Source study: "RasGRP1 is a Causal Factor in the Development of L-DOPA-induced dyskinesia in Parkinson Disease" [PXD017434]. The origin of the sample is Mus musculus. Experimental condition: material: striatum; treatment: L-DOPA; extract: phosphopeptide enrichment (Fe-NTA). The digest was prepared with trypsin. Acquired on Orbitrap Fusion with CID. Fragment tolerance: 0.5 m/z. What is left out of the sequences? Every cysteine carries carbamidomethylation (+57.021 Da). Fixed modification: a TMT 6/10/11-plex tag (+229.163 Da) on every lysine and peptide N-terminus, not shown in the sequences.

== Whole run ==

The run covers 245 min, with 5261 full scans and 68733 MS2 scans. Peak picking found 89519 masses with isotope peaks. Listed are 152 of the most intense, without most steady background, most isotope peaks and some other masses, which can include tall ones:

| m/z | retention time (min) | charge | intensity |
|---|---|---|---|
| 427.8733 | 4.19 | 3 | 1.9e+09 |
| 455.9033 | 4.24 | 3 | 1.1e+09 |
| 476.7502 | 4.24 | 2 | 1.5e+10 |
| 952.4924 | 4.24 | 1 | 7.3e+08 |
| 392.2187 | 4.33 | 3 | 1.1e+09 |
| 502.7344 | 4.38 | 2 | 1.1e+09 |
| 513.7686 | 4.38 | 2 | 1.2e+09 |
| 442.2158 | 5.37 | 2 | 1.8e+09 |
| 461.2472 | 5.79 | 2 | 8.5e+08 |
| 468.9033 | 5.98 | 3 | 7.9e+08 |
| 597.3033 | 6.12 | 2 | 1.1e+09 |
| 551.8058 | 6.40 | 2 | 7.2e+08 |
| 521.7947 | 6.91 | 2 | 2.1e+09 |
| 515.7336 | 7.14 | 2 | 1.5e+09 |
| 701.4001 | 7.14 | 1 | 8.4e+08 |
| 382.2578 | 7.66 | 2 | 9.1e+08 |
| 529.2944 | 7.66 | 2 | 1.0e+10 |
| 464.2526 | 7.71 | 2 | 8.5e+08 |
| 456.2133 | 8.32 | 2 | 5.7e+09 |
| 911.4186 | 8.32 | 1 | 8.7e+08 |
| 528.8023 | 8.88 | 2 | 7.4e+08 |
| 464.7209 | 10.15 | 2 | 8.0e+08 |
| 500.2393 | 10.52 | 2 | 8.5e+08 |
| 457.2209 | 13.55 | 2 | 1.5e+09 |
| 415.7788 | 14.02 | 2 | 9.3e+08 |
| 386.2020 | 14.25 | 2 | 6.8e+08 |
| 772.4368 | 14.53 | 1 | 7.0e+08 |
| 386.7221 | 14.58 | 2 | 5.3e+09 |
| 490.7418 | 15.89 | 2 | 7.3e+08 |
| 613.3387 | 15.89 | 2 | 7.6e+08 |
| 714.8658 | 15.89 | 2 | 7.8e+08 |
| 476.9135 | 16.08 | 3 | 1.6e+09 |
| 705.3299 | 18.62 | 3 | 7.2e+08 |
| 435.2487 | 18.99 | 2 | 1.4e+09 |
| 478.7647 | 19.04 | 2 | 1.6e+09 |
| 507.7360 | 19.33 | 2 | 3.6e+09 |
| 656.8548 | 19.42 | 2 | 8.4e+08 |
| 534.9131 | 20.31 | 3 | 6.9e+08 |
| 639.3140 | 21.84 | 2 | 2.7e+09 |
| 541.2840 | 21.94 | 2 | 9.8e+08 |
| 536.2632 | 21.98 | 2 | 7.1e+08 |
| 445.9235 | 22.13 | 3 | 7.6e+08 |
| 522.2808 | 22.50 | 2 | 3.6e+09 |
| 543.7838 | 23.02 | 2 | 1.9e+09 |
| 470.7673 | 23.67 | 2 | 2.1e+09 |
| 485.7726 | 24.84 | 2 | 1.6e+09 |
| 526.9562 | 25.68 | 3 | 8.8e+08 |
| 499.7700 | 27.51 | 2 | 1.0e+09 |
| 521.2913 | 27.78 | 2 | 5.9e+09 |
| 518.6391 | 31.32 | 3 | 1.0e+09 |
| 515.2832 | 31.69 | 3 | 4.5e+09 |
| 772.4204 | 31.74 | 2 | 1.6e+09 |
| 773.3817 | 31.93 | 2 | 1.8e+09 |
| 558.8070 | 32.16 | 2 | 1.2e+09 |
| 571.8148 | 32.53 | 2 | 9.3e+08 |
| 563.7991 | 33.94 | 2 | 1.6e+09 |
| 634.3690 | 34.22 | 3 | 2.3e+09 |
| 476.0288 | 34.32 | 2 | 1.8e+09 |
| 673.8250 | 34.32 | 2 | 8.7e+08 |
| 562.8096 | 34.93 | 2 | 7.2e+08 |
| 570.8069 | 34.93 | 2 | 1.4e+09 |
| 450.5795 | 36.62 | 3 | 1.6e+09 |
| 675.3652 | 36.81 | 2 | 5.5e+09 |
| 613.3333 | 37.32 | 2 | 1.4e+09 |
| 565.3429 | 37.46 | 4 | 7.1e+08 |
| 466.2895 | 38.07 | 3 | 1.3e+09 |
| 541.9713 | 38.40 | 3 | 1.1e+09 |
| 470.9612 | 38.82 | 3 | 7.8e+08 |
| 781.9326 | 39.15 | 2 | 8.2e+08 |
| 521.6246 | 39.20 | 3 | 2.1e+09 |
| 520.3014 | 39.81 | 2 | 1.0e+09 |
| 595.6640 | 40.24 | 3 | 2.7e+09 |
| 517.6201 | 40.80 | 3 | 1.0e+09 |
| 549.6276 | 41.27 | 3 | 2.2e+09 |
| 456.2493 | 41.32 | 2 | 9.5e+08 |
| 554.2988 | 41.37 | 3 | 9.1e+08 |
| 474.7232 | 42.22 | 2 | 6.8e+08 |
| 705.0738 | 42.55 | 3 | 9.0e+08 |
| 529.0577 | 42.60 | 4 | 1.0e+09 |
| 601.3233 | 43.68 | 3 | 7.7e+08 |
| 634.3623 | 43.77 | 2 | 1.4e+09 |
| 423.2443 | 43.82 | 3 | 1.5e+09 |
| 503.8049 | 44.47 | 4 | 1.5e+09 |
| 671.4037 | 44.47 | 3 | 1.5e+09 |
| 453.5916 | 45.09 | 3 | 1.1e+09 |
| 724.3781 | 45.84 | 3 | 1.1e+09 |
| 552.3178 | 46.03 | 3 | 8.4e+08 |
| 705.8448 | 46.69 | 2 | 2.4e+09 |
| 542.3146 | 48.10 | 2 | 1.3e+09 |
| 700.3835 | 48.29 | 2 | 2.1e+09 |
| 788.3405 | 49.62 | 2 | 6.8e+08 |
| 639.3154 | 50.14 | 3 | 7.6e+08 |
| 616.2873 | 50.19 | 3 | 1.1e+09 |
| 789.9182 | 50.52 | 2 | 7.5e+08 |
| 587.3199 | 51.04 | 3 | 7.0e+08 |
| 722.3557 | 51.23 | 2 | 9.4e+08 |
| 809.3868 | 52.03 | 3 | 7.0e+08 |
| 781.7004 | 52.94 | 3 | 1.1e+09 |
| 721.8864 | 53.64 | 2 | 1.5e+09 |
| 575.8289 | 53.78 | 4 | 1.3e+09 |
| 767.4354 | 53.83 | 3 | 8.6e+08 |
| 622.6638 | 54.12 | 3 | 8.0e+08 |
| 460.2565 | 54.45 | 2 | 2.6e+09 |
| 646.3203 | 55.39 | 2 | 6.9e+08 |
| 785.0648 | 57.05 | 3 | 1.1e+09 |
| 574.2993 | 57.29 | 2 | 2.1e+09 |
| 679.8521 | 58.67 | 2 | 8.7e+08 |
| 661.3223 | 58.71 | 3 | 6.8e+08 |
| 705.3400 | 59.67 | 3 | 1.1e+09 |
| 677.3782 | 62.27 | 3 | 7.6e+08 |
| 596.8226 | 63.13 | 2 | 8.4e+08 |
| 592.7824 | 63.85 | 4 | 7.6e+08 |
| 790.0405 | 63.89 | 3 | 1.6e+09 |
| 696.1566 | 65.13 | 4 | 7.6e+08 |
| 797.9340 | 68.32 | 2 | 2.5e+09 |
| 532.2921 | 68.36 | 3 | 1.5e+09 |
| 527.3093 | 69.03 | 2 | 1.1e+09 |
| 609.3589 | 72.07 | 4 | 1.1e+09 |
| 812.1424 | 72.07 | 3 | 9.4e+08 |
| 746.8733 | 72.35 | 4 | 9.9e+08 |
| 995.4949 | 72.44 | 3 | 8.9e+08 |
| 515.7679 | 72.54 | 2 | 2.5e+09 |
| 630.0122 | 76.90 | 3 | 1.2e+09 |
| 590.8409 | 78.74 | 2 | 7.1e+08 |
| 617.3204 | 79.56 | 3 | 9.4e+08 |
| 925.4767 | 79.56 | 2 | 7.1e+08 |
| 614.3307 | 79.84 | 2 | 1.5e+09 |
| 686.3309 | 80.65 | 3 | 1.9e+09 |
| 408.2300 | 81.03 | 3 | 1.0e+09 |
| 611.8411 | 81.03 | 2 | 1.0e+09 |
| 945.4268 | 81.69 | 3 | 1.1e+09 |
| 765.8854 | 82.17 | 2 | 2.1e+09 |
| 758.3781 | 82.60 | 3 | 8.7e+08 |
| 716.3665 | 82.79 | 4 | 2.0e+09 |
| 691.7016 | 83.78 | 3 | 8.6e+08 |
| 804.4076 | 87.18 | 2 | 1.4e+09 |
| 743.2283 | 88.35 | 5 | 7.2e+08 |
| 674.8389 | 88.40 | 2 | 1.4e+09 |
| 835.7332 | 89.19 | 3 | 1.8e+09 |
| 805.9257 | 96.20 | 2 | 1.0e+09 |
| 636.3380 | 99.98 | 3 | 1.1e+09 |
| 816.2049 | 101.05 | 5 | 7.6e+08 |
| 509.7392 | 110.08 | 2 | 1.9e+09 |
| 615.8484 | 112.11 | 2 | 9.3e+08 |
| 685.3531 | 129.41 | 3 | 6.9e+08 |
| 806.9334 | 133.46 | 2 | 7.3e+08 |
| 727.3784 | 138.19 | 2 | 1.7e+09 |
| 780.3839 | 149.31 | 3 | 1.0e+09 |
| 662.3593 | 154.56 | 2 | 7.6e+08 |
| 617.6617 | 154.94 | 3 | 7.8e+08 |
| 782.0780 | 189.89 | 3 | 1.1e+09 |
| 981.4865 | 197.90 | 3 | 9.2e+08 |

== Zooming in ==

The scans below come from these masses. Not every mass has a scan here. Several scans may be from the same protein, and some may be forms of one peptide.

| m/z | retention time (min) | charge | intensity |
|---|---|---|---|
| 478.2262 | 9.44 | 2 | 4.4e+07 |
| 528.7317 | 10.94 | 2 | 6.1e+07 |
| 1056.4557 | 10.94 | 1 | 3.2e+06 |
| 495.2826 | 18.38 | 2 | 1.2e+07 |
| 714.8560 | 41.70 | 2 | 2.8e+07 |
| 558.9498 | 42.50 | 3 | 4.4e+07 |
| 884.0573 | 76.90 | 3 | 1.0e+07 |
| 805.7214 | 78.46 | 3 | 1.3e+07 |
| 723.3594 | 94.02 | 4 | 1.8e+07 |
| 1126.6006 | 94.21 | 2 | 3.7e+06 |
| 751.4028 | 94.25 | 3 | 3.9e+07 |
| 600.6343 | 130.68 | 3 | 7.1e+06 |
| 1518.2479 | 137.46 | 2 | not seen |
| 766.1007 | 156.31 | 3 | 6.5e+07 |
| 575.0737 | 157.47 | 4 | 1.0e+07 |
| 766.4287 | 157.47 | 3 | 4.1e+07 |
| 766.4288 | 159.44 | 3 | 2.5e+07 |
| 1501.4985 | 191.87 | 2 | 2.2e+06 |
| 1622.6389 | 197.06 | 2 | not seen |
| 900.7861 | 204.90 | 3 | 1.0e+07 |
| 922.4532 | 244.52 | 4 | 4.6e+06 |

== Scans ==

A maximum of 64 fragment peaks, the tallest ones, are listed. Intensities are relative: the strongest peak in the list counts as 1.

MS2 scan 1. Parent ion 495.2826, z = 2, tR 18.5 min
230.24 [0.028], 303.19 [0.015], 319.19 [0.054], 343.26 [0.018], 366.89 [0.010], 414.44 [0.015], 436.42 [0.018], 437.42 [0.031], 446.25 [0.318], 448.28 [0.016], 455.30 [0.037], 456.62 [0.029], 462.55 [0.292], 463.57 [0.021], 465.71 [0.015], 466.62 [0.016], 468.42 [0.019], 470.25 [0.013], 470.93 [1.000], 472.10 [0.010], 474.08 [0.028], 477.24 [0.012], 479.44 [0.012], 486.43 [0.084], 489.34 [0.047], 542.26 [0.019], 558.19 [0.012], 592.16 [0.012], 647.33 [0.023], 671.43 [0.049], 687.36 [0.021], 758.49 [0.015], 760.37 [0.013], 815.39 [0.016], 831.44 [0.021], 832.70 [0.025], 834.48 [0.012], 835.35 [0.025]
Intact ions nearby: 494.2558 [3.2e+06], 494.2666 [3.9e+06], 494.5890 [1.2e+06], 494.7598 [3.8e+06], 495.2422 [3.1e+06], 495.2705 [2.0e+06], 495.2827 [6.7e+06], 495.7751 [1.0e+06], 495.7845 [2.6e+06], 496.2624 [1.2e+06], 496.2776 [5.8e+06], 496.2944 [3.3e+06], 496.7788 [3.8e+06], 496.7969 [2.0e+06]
Explained peaks: 319.19 y3 | 486.43 p-H2O++ | 647.33 y6 | 671.43 b4
Peptide matches: {"LAQESGR": 0.85}
From: Isocitrate dehydrogenase [NAD] subunit gamma 1, mitochondrial (Idh3g, P70404)

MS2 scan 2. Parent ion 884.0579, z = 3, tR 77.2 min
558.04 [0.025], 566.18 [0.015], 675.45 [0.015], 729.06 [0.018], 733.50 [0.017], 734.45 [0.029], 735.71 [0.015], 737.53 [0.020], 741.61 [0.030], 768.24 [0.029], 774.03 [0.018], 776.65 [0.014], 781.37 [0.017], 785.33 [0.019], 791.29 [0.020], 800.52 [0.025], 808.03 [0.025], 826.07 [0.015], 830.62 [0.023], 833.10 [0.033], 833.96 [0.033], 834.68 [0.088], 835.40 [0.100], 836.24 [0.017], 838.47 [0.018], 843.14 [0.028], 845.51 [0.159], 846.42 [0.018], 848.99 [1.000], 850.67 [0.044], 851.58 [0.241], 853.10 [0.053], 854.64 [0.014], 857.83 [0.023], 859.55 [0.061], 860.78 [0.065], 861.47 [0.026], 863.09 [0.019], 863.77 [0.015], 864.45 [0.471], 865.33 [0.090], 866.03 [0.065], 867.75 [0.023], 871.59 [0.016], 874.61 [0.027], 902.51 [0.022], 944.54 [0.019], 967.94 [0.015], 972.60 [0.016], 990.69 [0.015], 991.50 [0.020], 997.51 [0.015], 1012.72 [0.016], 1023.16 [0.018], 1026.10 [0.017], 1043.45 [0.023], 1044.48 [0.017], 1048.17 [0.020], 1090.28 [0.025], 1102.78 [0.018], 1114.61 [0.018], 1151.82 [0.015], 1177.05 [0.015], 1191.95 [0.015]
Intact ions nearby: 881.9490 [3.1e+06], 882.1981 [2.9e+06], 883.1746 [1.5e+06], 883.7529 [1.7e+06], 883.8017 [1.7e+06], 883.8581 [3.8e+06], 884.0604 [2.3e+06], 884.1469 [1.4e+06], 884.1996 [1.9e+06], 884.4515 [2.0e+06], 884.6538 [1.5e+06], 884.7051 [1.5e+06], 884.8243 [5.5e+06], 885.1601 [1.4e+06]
Explained peaks: no ion series assigned
Peptide matches: no confident match

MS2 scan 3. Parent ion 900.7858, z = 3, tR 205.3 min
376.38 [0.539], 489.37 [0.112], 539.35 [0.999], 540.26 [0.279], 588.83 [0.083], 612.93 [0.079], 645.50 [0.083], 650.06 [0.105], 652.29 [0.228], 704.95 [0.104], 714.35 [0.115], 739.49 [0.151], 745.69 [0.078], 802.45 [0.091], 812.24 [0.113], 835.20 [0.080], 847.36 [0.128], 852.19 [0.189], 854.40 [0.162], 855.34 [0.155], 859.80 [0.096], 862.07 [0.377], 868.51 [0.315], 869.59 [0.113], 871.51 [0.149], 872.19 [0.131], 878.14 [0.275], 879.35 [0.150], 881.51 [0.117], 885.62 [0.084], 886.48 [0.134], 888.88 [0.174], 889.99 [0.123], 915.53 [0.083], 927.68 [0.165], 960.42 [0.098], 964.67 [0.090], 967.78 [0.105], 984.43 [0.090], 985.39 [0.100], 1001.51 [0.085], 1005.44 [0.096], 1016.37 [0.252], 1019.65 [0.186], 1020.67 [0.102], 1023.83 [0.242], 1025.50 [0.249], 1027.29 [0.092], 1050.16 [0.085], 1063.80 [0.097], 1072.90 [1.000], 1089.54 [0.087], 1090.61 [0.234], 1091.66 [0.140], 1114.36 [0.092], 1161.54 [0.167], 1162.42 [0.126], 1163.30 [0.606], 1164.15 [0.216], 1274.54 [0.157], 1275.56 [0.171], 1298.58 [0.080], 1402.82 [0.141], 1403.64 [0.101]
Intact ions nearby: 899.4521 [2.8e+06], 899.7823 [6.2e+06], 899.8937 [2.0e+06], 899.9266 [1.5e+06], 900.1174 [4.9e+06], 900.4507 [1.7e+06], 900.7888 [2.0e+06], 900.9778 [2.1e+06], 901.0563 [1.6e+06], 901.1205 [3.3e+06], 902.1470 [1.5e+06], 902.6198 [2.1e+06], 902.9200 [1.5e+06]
Explained peaks: 376.38 y1 | 489.37 a3 | 539.35 y2 | 540.26 y2 13C | 650.06 y9++ | 652.29 y3 | 714.35 y10++ | 739.49 y4 | 745.69 b12++ | 854.40 y5 | 859.80 b14++ | 1001.51 b7-H2O | 1019.65 b7 | 1020.67 b7 13C | 1072.90 b18-H2O++ | 1090.61 b8 | 1091.66 b8 13C | 1161.54 b9 | 1162.42 b9 13C | 1163.30 b19++ | 1274.54 b10 | 1298.58 y9 | 1402.82 b11 | 1403.64 b11 13C
Peptide matches: {"SLSTY[+79.9663]SAAALQSDLEDSLYK": 0.35, "SLSTYS[+79.9663]AAALQSDLEDSLYK": 0.25, "SLS[+79.9663]TYSAAALQSDLEDSLYK": 0.20, "SLST[+79.9663]YSAAALQSDLEDSLYK": 0.10}
Same sequence; the site is what is uncertain.
From: SRC kinase signaling inhibitor 1 (Srcin1, A0A571BDG0)

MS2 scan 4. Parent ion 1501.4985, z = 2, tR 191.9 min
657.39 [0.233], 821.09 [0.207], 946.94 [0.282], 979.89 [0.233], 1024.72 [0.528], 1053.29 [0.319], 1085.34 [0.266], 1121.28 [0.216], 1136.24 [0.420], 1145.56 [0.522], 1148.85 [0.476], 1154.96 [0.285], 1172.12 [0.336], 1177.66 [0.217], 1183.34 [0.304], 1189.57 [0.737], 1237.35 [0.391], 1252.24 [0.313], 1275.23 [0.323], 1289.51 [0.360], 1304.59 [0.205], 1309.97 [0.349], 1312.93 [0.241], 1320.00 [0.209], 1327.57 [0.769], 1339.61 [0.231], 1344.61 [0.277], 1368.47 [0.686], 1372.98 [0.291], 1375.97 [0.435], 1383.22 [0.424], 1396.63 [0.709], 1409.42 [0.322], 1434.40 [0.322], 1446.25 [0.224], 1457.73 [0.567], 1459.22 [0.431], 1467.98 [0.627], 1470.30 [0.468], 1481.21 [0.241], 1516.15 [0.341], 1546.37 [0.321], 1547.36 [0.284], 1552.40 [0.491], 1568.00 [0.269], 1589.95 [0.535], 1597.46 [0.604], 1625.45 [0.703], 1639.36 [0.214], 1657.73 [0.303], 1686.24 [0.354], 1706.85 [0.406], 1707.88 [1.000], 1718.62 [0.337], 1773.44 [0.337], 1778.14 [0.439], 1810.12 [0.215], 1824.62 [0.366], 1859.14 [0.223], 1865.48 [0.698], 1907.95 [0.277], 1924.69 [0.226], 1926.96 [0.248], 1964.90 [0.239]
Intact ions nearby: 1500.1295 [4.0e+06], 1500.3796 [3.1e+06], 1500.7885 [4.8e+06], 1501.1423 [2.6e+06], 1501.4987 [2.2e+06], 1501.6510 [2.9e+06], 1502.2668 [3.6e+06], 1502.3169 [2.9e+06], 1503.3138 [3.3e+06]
Explained peaks: no ion series assigned
Peptide matches: unidentified

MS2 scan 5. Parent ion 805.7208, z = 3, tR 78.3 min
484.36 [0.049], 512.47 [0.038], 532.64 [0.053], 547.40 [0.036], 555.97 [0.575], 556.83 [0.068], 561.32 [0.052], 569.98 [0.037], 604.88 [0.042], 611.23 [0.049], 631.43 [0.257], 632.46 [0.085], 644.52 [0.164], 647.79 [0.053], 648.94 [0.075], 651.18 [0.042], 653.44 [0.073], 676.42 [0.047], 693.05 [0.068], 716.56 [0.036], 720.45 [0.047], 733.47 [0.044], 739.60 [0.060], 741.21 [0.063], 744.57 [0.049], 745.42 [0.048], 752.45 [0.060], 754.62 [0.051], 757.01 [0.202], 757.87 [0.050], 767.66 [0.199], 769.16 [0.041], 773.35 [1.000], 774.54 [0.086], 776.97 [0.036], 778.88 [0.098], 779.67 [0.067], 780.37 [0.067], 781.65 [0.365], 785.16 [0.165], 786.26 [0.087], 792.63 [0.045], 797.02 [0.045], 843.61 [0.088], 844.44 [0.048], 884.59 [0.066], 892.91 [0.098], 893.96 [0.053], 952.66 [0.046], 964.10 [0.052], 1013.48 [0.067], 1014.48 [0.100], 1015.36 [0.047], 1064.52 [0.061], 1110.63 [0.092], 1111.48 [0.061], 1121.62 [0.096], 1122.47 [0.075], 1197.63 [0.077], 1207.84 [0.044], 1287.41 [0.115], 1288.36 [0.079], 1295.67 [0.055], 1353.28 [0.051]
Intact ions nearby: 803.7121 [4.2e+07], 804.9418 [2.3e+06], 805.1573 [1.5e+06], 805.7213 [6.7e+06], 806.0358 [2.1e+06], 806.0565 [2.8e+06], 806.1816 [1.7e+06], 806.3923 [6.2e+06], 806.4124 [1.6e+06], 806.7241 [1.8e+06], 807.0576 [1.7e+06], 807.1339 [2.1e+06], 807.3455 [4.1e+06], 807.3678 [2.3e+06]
Explained peaks: 512.47 b8-H3PO4++ | 555.97 y11++ | 631.43 y6 | 632.46 y6 13C | 644.52 b10-H2O++ | 676.42 y14++ | 744.57 y7 | 773.35 p-H3PO4+++ | 781.65 y16-H2O++ | 892.91 b15++ or b16-H3PO4++ | 1013.48 y10 | 1064.52 b7 | 1110.63 y11 | 1111.48 y11 13C | 1121.62 b8 | 1122.47 b8 13C | 1197.63 y12
Peptide matches: {"QS[+79.9663]SHSDLGPSPPTALPSSANR": 0.35, "QSS[+79.9663]HSDLGPSPPTALPSSANR": 0.30, "QSSHS[+79.9663]DLGPSPPTALPSSANR": 0.20}
Same sequence; the site is what is uncertain.
From: Cortactin-binding protein 2 (Cttnbp2, B9EJA2)

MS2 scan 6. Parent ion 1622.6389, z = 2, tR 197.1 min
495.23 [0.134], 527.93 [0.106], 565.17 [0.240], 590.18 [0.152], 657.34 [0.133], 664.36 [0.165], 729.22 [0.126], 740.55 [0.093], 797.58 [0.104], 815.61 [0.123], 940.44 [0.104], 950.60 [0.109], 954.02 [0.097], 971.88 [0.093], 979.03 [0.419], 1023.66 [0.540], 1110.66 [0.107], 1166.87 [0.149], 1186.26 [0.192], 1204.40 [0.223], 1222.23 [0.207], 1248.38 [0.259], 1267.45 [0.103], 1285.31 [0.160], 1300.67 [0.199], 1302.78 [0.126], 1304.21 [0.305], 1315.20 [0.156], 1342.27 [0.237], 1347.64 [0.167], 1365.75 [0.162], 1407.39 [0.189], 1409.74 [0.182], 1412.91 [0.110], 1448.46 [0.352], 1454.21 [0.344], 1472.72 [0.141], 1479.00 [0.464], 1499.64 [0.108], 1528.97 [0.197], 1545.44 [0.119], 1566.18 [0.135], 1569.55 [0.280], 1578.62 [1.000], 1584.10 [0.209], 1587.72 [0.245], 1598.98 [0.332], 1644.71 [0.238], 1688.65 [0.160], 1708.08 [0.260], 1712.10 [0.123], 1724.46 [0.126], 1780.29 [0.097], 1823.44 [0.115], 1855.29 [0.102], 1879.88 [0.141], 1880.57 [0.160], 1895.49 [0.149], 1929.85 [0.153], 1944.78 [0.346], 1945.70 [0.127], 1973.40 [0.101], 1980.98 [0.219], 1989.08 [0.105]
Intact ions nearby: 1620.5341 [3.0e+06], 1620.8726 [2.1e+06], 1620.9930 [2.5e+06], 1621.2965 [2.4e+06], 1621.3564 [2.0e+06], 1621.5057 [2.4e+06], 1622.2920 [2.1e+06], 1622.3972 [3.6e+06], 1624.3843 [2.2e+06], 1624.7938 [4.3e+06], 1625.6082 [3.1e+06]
Explained peaks: no ion series assigned
Peptide matches: unknown

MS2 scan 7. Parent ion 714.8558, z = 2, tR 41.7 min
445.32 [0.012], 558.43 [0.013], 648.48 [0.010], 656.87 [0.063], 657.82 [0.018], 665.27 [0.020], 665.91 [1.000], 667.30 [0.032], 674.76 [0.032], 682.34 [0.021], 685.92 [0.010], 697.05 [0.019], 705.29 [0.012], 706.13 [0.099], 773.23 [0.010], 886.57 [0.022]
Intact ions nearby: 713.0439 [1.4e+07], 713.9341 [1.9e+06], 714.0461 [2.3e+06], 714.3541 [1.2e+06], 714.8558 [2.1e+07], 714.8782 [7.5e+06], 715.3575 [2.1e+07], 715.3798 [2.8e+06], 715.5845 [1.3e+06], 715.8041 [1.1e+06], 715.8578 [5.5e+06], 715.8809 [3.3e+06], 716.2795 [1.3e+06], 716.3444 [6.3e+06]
Explained peaks: 665.91 p-H3PO4++ | 706.13 p-H2O++ | 886.57 b7-H3PO4
Peptide matches: {"TAS[+79.9663]TNSIAQAR": 0.35, "TASTNS[+79.9663]IAQAR": 0.25, "TAST[+79.9663]NSIAQAR": 0.20, "T[+79.9663]ASTNSIAQAR": 0.15}
Same sequence; the site is what is uncertain.
From: Guanine nucleotide-binding protein G(I)/G(S)/G(O) subunit gamma-12 (Gng12, Q9DAS9)

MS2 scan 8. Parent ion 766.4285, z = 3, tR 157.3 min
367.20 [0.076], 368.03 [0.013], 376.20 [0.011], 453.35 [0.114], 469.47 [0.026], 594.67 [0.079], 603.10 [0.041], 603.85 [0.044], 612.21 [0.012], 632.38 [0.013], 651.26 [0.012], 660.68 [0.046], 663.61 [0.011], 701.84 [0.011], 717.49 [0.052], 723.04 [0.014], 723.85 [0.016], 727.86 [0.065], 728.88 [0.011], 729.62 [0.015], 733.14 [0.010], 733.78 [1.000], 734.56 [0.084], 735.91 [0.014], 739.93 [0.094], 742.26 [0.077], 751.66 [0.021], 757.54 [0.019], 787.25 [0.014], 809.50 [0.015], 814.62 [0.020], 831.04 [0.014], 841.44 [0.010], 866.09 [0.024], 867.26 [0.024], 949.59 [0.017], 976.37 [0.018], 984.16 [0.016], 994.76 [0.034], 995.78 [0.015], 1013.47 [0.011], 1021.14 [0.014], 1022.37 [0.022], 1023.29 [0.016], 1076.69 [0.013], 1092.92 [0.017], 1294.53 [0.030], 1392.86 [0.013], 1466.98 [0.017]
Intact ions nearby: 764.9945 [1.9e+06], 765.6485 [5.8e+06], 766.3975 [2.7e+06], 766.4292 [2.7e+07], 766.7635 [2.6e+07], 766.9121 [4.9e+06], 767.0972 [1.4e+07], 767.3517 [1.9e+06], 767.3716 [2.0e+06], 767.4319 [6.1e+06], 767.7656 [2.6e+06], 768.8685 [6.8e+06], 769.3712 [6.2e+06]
Explained peaks: 660.68 y6++ | 717.49 b4 | 733.78 y2
Peptide matches: {"LLNFLFMY[+79.9663]DPKK with an M+1 precursor": 0.85}
From: Cyclin-dependent kinase 10 (Cdk10, Q3UMM4)

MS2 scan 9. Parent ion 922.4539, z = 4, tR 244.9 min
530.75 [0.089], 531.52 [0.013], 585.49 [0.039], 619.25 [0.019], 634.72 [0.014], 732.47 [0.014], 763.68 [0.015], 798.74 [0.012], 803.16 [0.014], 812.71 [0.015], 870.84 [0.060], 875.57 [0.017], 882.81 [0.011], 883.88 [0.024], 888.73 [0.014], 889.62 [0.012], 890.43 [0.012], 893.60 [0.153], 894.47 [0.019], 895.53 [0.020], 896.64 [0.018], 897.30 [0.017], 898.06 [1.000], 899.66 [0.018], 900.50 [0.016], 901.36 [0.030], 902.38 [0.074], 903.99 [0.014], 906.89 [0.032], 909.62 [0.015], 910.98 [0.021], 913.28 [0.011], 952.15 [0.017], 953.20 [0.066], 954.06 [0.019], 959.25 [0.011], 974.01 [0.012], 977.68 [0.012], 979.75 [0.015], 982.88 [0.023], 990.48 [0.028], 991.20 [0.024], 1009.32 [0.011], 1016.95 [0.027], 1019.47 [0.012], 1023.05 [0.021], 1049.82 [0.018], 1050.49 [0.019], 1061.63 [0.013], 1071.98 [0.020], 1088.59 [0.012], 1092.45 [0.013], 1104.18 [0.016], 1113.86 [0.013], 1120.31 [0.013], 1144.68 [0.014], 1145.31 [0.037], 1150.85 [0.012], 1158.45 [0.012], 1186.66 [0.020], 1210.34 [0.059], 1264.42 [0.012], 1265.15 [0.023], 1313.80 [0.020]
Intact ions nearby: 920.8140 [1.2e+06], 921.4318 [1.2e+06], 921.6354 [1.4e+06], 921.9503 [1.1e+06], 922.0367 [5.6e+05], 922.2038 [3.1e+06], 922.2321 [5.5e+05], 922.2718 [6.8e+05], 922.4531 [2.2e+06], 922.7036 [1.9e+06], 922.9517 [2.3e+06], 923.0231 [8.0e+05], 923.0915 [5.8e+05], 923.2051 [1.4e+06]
Explained peaks: 530.75 b6++ | 585.49 y8-H3PO4++ | 898.06 p-H3PO4++++ | 1210.34 b17++
Peptide matches: {"FKGPGDTSNFDDYEEEEIRVS[+79.9663]INEK with an M+1 precursor": 0.90}
From: cAMP-dependent protein kinase catalytic subunit alpha (Prkaca, P05132)

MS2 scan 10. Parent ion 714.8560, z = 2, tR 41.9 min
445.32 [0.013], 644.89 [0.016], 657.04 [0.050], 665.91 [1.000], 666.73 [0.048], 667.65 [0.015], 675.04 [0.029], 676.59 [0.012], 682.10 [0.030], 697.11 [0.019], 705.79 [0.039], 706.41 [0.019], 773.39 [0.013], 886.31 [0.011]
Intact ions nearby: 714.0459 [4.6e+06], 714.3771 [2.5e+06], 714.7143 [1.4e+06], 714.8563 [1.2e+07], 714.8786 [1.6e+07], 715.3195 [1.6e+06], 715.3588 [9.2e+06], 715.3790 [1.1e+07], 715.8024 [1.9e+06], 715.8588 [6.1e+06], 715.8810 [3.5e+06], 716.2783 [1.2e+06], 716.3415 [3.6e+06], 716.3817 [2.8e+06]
Explained peaks: 665.91 p-H3PO4++ | 705.79 p-H2O++ | 773.39 b6-H3PO4
Peptide matches: {"TAS[+79.9663]TNSIAQAR": 0.35, "TAST[+79.9663]NSIAQAR": 0.20, "TASTNS[+79.9663]IAQAR": 0.15, "T[+79.9663]ASTNSIAQAR": 0.15}
Same sequence; the site is what is uncertain.
From: Guanine nucleotide-binding protein G(I)/G(S)/G(O) subunit gamma-12 (Gng12, Q9DAS9)

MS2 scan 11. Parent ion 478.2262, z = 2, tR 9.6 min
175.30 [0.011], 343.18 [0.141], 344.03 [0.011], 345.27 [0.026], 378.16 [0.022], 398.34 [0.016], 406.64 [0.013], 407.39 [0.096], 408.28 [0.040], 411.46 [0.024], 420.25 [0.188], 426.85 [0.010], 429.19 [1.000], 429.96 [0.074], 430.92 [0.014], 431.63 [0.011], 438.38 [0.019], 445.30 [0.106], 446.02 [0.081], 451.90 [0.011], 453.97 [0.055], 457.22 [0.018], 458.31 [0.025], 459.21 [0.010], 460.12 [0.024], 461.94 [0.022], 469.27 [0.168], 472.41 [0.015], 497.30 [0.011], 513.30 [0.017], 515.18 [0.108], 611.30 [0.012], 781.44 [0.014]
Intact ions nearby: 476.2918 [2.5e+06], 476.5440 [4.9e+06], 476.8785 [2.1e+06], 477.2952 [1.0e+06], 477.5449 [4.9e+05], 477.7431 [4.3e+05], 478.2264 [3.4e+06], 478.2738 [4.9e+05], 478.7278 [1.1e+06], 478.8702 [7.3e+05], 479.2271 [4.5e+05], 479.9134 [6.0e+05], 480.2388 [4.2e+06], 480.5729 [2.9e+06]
Explained peaks: no ion series assigned
Peptide matches: unassigned

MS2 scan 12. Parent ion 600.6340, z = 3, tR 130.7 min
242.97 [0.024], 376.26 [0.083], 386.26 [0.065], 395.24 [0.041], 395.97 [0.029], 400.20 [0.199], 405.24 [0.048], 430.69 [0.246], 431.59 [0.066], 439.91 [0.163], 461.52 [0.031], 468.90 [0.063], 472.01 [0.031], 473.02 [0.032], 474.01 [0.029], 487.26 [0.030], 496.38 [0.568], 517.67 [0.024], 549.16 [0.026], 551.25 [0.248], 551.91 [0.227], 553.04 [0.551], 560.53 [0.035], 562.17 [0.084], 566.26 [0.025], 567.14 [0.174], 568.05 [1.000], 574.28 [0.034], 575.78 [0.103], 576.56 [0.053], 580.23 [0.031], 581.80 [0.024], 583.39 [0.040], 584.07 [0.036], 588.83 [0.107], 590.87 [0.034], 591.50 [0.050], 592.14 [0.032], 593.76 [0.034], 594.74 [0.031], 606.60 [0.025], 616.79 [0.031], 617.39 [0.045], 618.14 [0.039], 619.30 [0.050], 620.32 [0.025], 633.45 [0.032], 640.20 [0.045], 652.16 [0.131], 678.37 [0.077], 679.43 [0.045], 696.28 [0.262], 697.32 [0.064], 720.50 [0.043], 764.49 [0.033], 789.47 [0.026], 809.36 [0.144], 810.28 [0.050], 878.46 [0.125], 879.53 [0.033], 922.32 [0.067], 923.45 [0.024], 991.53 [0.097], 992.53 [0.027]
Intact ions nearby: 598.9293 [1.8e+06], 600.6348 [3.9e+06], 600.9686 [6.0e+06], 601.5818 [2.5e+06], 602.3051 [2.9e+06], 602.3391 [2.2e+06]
Explained peaks: 400.20 y3 | 430.69 b7-H2O++ | 439.91 b7++ | 496.38 b8++ | 549.16 y4-H2O | 553.04 b9++ | 567.14 y4 | 568.05 p-H3PO4+++ | 619.30 b4 | 620.32 b4 13C | 652.16 b11-H3PO4++ | 696.28 y5 | 697.32 y5 13C | 764.49 b13-H3PO4++ | 809.36 y6 | 810.28 y6 13C | 878.46 b7 | 879.53 b7 13C | 991.53 b8 | 992.53 b8 13C
Peptide matches: {"NAGFTSALLES[+79.9663]PQR": 0.99}
From: Serine/threonine-protein kinase LMTK2 (Lmtk2, Q3TYD6)

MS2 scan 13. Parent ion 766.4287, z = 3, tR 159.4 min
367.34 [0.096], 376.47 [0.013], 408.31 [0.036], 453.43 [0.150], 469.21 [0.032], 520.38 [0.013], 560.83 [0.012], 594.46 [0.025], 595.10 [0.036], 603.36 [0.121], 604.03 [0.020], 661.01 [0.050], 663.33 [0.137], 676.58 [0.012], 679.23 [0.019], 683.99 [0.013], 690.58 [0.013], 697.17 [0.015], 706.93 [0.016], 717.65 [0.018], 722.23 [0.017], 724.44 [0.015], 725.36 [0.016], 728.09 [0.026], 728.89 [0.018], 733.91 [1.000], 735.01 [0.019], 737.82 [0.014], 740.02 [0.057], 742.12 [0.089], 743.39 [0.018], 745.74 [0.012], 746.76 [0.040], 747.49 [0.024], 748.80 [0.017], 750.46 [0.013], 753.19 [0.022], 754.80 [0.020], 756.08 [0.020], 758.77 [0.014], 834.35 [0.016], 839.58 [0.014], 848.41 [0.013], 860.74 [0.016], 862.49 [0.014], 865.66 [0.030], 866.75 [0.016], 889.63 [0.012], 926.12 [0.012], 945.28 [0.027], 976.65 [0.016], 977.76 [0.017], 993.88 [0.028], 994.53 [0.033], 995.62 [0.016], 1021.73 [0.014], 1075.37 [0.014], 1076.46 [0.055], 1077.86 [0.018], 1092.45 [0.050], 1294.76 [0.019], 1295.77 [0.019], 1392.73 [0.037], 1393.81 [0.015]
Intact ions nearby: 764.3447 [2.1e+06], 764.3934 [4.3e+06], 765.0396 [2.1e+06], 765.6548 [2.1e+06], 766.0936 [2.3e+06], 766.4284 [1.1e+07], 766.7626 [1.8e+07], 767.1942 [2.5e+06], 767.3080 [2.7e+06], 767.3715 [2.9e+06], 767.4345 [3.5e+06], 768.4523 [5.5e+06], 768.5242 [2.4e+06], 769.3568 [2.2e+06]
Explained peaks: 367.34 y2++ | 595.10 y5++ | 733.91 y7++ or b9++
Peptide matches: {"LLNFLFMY[+79.9663]DPKK with an M+1 precursor": 0.40}
From: Cyclin-dependent kinase 10 (Cdk10, Q3UMM4), if the peptide is right

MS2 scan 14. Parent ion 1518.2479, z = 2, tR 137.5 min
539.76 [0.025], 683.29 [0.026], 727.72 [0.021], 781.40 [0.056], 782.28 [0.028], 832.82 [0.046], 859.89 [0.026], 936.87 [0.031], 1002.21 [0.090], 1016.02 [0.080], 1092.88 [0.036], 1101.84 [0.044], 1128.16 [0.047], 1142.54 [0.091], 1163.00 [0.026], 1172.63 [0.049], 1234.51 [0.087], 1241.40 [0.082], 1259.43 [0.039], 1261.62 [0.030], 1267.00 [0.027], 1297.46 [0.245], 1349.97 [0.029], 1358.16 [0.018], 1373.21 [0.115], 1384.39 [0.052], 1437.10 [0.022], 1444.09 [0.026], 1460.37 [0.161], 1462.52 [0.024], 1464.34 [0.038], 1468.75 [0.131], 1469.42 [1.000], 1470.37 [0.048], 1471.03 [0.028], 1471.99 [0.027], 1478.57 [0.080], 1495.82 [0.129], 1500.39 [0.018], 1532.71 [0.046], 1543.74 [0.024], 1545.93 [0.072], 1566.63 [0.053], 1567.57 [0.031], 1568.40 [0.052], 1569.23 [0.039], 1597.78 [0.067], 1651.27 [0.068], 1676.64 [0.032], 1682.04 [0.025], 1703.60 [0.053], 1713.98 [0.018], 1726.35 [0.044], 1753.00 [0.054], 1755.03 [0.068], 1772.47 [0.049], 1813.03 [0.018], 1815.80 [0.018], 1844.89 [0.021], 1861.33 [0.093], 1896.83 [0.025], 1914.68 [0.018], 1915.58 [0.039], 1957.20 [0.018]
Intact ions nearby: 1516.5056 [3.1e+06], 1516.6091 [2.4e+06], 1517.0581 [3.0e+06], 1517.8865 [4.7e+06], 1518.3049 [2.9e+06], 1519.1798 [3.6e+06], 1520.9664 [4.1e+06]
Explained peaks: no ion series assigned
Peptide matches: no confident match

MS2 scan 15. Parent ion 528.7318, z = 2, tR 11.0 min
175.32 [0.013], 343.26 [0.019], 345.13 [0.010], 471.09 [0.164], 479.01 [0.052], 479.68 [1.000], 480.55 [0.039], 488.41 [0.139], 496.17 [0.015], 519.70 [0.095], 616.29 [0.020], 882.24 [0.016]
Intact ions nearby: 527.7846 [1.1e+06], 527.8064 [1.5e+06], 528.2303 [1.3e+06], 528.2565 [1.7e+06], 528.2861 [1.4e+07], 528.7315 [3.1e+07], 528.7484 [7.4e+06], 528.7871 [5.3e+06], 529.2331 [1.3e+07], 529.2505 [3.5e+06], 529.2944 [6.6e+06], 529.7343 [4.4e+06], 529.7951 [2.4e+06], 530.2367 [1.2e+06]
Explained peaks: 471.09 b3-H3PO4 | 479.68 p-H3PO4++ | 488.41 y4 | 519.70 p-H2O++
Peptide matches: {"DGS[+79.9663]PTDR": 0.95}
From: RELT-like protein 2 (Rell2, Q8BRJ3)

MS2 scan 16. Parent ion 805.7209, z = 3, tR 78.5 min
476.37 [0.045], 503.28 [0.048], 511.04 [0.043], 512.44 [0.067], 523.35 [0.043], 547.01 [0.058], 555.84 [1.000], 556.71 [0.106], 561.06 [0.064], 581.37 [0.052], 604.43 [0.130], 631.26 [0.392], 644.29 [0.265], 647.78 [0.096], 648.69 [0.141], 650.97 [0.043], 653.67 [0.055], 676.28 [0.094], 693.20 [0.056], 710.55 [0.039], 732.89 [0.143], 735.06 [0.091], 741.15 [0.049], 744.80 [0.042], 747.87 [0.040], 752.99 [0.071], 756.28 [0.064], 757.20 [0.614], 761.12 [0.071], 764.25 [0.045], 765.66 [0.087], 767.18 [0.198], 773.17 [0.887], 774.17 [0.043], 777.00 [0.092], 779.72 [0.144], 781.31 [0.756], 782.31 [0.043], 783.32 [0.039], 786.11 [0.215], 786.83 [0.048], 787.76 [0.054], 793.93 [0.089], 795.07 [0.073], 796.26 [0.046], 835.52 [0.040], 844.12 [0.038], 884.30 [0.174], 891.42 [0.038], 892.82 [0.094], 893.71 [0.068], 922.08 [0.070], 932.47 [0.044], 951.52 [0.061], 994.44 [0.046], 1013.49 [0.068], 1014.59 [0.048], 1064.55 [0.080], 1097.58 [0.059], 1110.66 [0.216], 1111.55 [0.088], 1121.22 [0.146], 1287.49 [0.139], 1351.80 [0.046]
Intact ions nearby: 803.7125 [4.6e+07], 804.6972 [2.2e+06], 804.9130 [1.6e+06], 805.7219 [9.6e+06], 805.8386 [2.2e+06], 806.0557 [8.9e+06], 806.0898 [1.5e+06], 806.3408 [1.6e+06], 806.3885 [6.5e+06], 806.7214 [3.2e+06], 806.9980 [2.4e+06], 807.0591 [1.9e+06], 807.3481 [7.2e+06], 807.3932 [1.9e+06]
Explained peaks: 512.44 b8-H3PO4++ | 555.84 y11++ | 604.43 b10-H3PO4++ | 631.26 y6 | 644.29 b10-H2O++ | 647.78 y13++ | 676.28 y14++ | 732.89 y15++ | 773.17 p-H3PO4+++ | 781.31 y16-H2O++ | 844.12 b15-H3PO4++ | 884.30 b15-H2O++ or b15-NH3++ | 892.82 b15++ or b16-H3PO4++ | 951.52 b6 | 1013.49 y10 | 1014.59 y10 13C | 1110.66 y11 | 1111.55 y11 13C | 1121.22 b20++ | 1287.49 b10-H2O | 1351.80 y14
Peptide matches: {"QS[+79.9663]SHSDLGPSPPTALPSSANR": 0.30, "QSS[+79.9663]HSDLGPSPPTALPSSANR": 0.30, "QSSHS[+79.9663]DLGPSPPTALPSSANR": 0.25}
Same sequence; the site is what is uncertain.
From: Cortactin-binding protein 2 (Cttnbp2, B9EJA2)

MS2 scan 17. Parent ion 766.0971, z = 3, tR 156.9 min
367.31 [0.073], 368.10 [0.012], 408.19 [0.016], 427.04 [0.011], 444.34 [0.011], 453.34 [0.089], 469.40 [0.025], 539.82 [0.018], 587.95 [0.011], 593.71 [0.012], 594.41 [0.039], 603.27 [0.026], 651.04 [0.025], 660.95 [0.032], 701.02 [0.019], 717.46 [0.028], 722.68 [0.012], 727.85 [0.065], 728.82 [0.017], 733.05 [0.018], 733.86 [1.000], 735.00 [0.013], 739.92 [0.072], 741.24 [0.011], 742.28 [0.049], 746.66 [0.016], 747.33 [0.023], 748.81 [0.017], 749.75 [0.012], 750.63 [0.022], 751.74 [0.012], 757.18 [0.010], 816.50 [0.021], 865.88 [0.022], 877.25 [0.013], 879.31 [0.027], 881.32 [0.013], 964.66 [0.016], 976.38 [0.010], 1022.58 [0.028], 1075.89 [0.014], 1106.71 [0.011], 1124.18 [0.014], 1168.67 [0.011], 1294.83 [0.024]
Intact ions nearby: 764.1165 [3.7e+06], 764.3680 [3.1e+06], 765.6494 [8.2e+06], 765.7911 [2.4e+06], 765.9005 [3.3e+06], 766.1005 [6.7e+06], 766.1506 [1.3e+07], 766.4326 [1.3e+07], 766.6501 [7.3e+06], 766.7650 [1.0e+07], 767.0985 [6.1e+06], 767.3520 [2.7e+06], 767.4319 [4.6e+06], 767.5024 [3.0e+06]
Explained peaks: no ion series assigned
Peptide matches: no confident match

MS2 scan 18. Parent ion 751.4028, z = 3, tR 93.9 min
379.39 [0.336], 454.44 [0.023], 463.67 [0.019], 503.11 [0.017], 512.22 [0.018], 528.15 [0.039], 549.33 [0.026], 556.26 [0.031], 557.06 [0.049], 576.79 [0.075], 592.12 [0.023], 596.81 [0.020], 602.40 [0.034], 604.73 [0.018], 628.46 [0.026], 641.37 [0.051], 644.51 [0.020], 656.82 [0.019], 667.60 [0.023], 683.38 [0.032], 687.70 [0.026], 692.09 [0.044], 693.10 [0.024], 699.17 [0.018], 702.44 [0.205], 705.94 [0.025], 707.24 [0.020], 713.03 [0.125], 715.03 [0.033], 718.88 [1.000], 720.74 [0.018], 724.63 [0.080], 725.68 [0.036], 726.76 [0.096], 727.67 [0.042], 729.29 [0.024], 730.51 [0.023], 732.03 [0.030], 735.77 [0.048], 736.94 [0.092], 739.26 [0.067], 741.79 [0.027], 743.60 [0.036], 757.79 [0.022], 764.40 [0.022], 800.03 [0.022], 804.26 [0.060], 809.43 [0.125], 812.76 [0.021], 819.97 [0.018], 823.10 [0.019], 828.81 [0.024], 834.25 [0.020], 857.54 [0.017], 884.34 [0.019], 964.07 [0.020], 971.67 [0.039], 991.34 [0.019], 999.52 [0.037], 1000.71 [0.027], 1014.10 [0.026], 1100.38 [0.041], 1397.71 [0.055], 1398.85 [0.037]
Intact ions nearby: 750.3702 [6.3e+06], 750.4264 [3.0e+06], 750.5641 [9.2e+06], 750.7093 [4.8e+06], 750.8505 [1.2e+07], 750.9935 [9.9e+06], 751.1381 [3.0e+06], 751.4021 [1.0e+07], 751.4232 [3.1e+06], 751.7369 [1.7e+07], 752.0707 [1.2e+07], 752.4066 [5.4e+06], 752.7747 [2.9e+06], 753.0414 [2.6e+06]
Explained peaks: 379.39 b3-H3PO4++ | 628.46 y6 | 705.94 b8++ | 718.88 p-H3PO4+++ | 729.29 y7 | 971.67 y9 | 1397.71 y13 | 1398.85 y13 13C
Peptide matches: {"TKS[+79.9663]PAEEELTPSAVVR": 0.85}
From: Pleckstrin homology domain-containing family A member 6 (Plekha6, Q7TQG1)

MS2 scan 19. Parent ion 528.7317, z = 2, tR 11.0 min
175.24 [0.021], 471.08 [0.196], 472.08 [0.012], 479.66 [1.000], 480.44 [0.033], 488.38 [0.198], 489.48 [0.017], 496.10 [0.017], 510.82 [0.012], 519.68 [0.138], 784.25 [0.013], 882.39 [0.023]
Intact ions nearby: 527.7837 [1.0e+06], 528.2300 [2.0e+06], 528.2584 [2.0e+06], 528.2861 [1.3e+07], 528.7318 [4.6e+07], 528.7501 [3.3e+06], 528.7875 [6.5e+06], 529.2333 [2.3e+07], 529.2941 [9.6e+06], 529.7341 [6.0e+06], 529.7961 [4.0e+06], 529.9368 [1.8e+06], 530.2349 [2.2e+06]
Explained peaks: 175.24 y1 | 471.08 b3-H3PO4 or y4-NH3 | 479.66 p-H3PO4++ | 488.38 y4 | 489.48 y4 13C | 519.68 p-H2O++ | 882.39 b6
Peptide matches: {"DGS[+79.9663]PTDR": 0.90}
From: RELT-like protein 2 (Rell2, Q8BRJ3)

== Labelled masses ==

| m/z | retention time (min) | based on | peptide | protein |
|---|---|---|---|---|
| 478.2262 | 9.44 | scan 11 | unknown | - |
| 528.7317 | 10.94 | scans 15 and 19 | DGS[+79.9663]PTDR | Rell2 |
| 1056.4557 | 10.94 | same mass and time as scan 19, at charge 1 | DGS[+79.9663]PTDR | Rell2 |
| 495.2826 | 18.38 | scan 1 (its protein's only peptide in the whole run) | LAQESGR | Idh3g (rests on one peptide) |
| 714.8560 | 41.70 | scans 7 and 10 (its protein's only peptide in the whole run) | TAS[+79.9663]TNSIAQAR (site uncertain) | Gng12 (rests on one peptide) |
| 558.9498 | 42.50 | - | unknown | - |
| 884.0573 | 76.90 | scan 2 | unknown | - |
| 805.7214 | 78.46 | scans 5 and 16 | QS[+79.9663]SHSDLGPSPPTALPSSANR (site uncertain) | Cttnbp2 |
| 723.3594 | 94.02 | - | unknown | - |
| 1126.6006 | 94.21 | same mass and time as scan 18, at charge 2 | TKS[+79.9663]PAEEELTPSAVVR | Plekha6 |
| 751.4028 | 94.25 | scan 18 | TKS[+79.9663]PAEEELTPSAVVR | Plekha6 |
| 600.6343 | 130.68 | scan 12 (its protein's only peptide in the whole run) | NAGFTSALLES[+79.9663]PQR | Lmtk2 (rests on one peptide) |
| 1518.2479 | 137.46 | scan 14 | unknown | - |
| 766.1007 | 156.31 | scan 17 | unknown | - |
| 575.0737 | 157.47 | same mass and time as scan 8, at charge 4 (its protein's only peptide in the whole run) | LLNFLFMY[+79.9663]DPKK with an M+1 precursor | Cdk10 (rests on one peptide) |
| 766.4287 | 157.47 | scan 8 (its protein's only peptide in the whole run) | LLNFLFMY[+79.9663]DPKK with an M+1 precursor | Cdk10 (rests on one peptide) |
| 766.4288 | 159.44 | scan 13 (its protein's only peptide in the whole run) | LLNFLFMY[+79.9663]DPKK with an M+1 precursor (only a guess) | Cdk10, if the peptide is right (rests on one peptide) |
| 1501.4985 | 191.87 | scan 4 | unknown | - |
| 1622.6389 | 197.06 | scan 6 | unknown | - |
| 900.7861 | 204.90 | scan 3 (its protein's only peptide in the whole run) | SLSTY[+79.9663]SAAALQSDLEDSLYK (site uncertain) | Srcin1 (rests on one peptide) |
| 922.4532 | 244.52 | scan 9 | FKGPGDTSNFDDYEEEEIRVS[+79.9663]INEK with an M+1 precursor | Prkaca |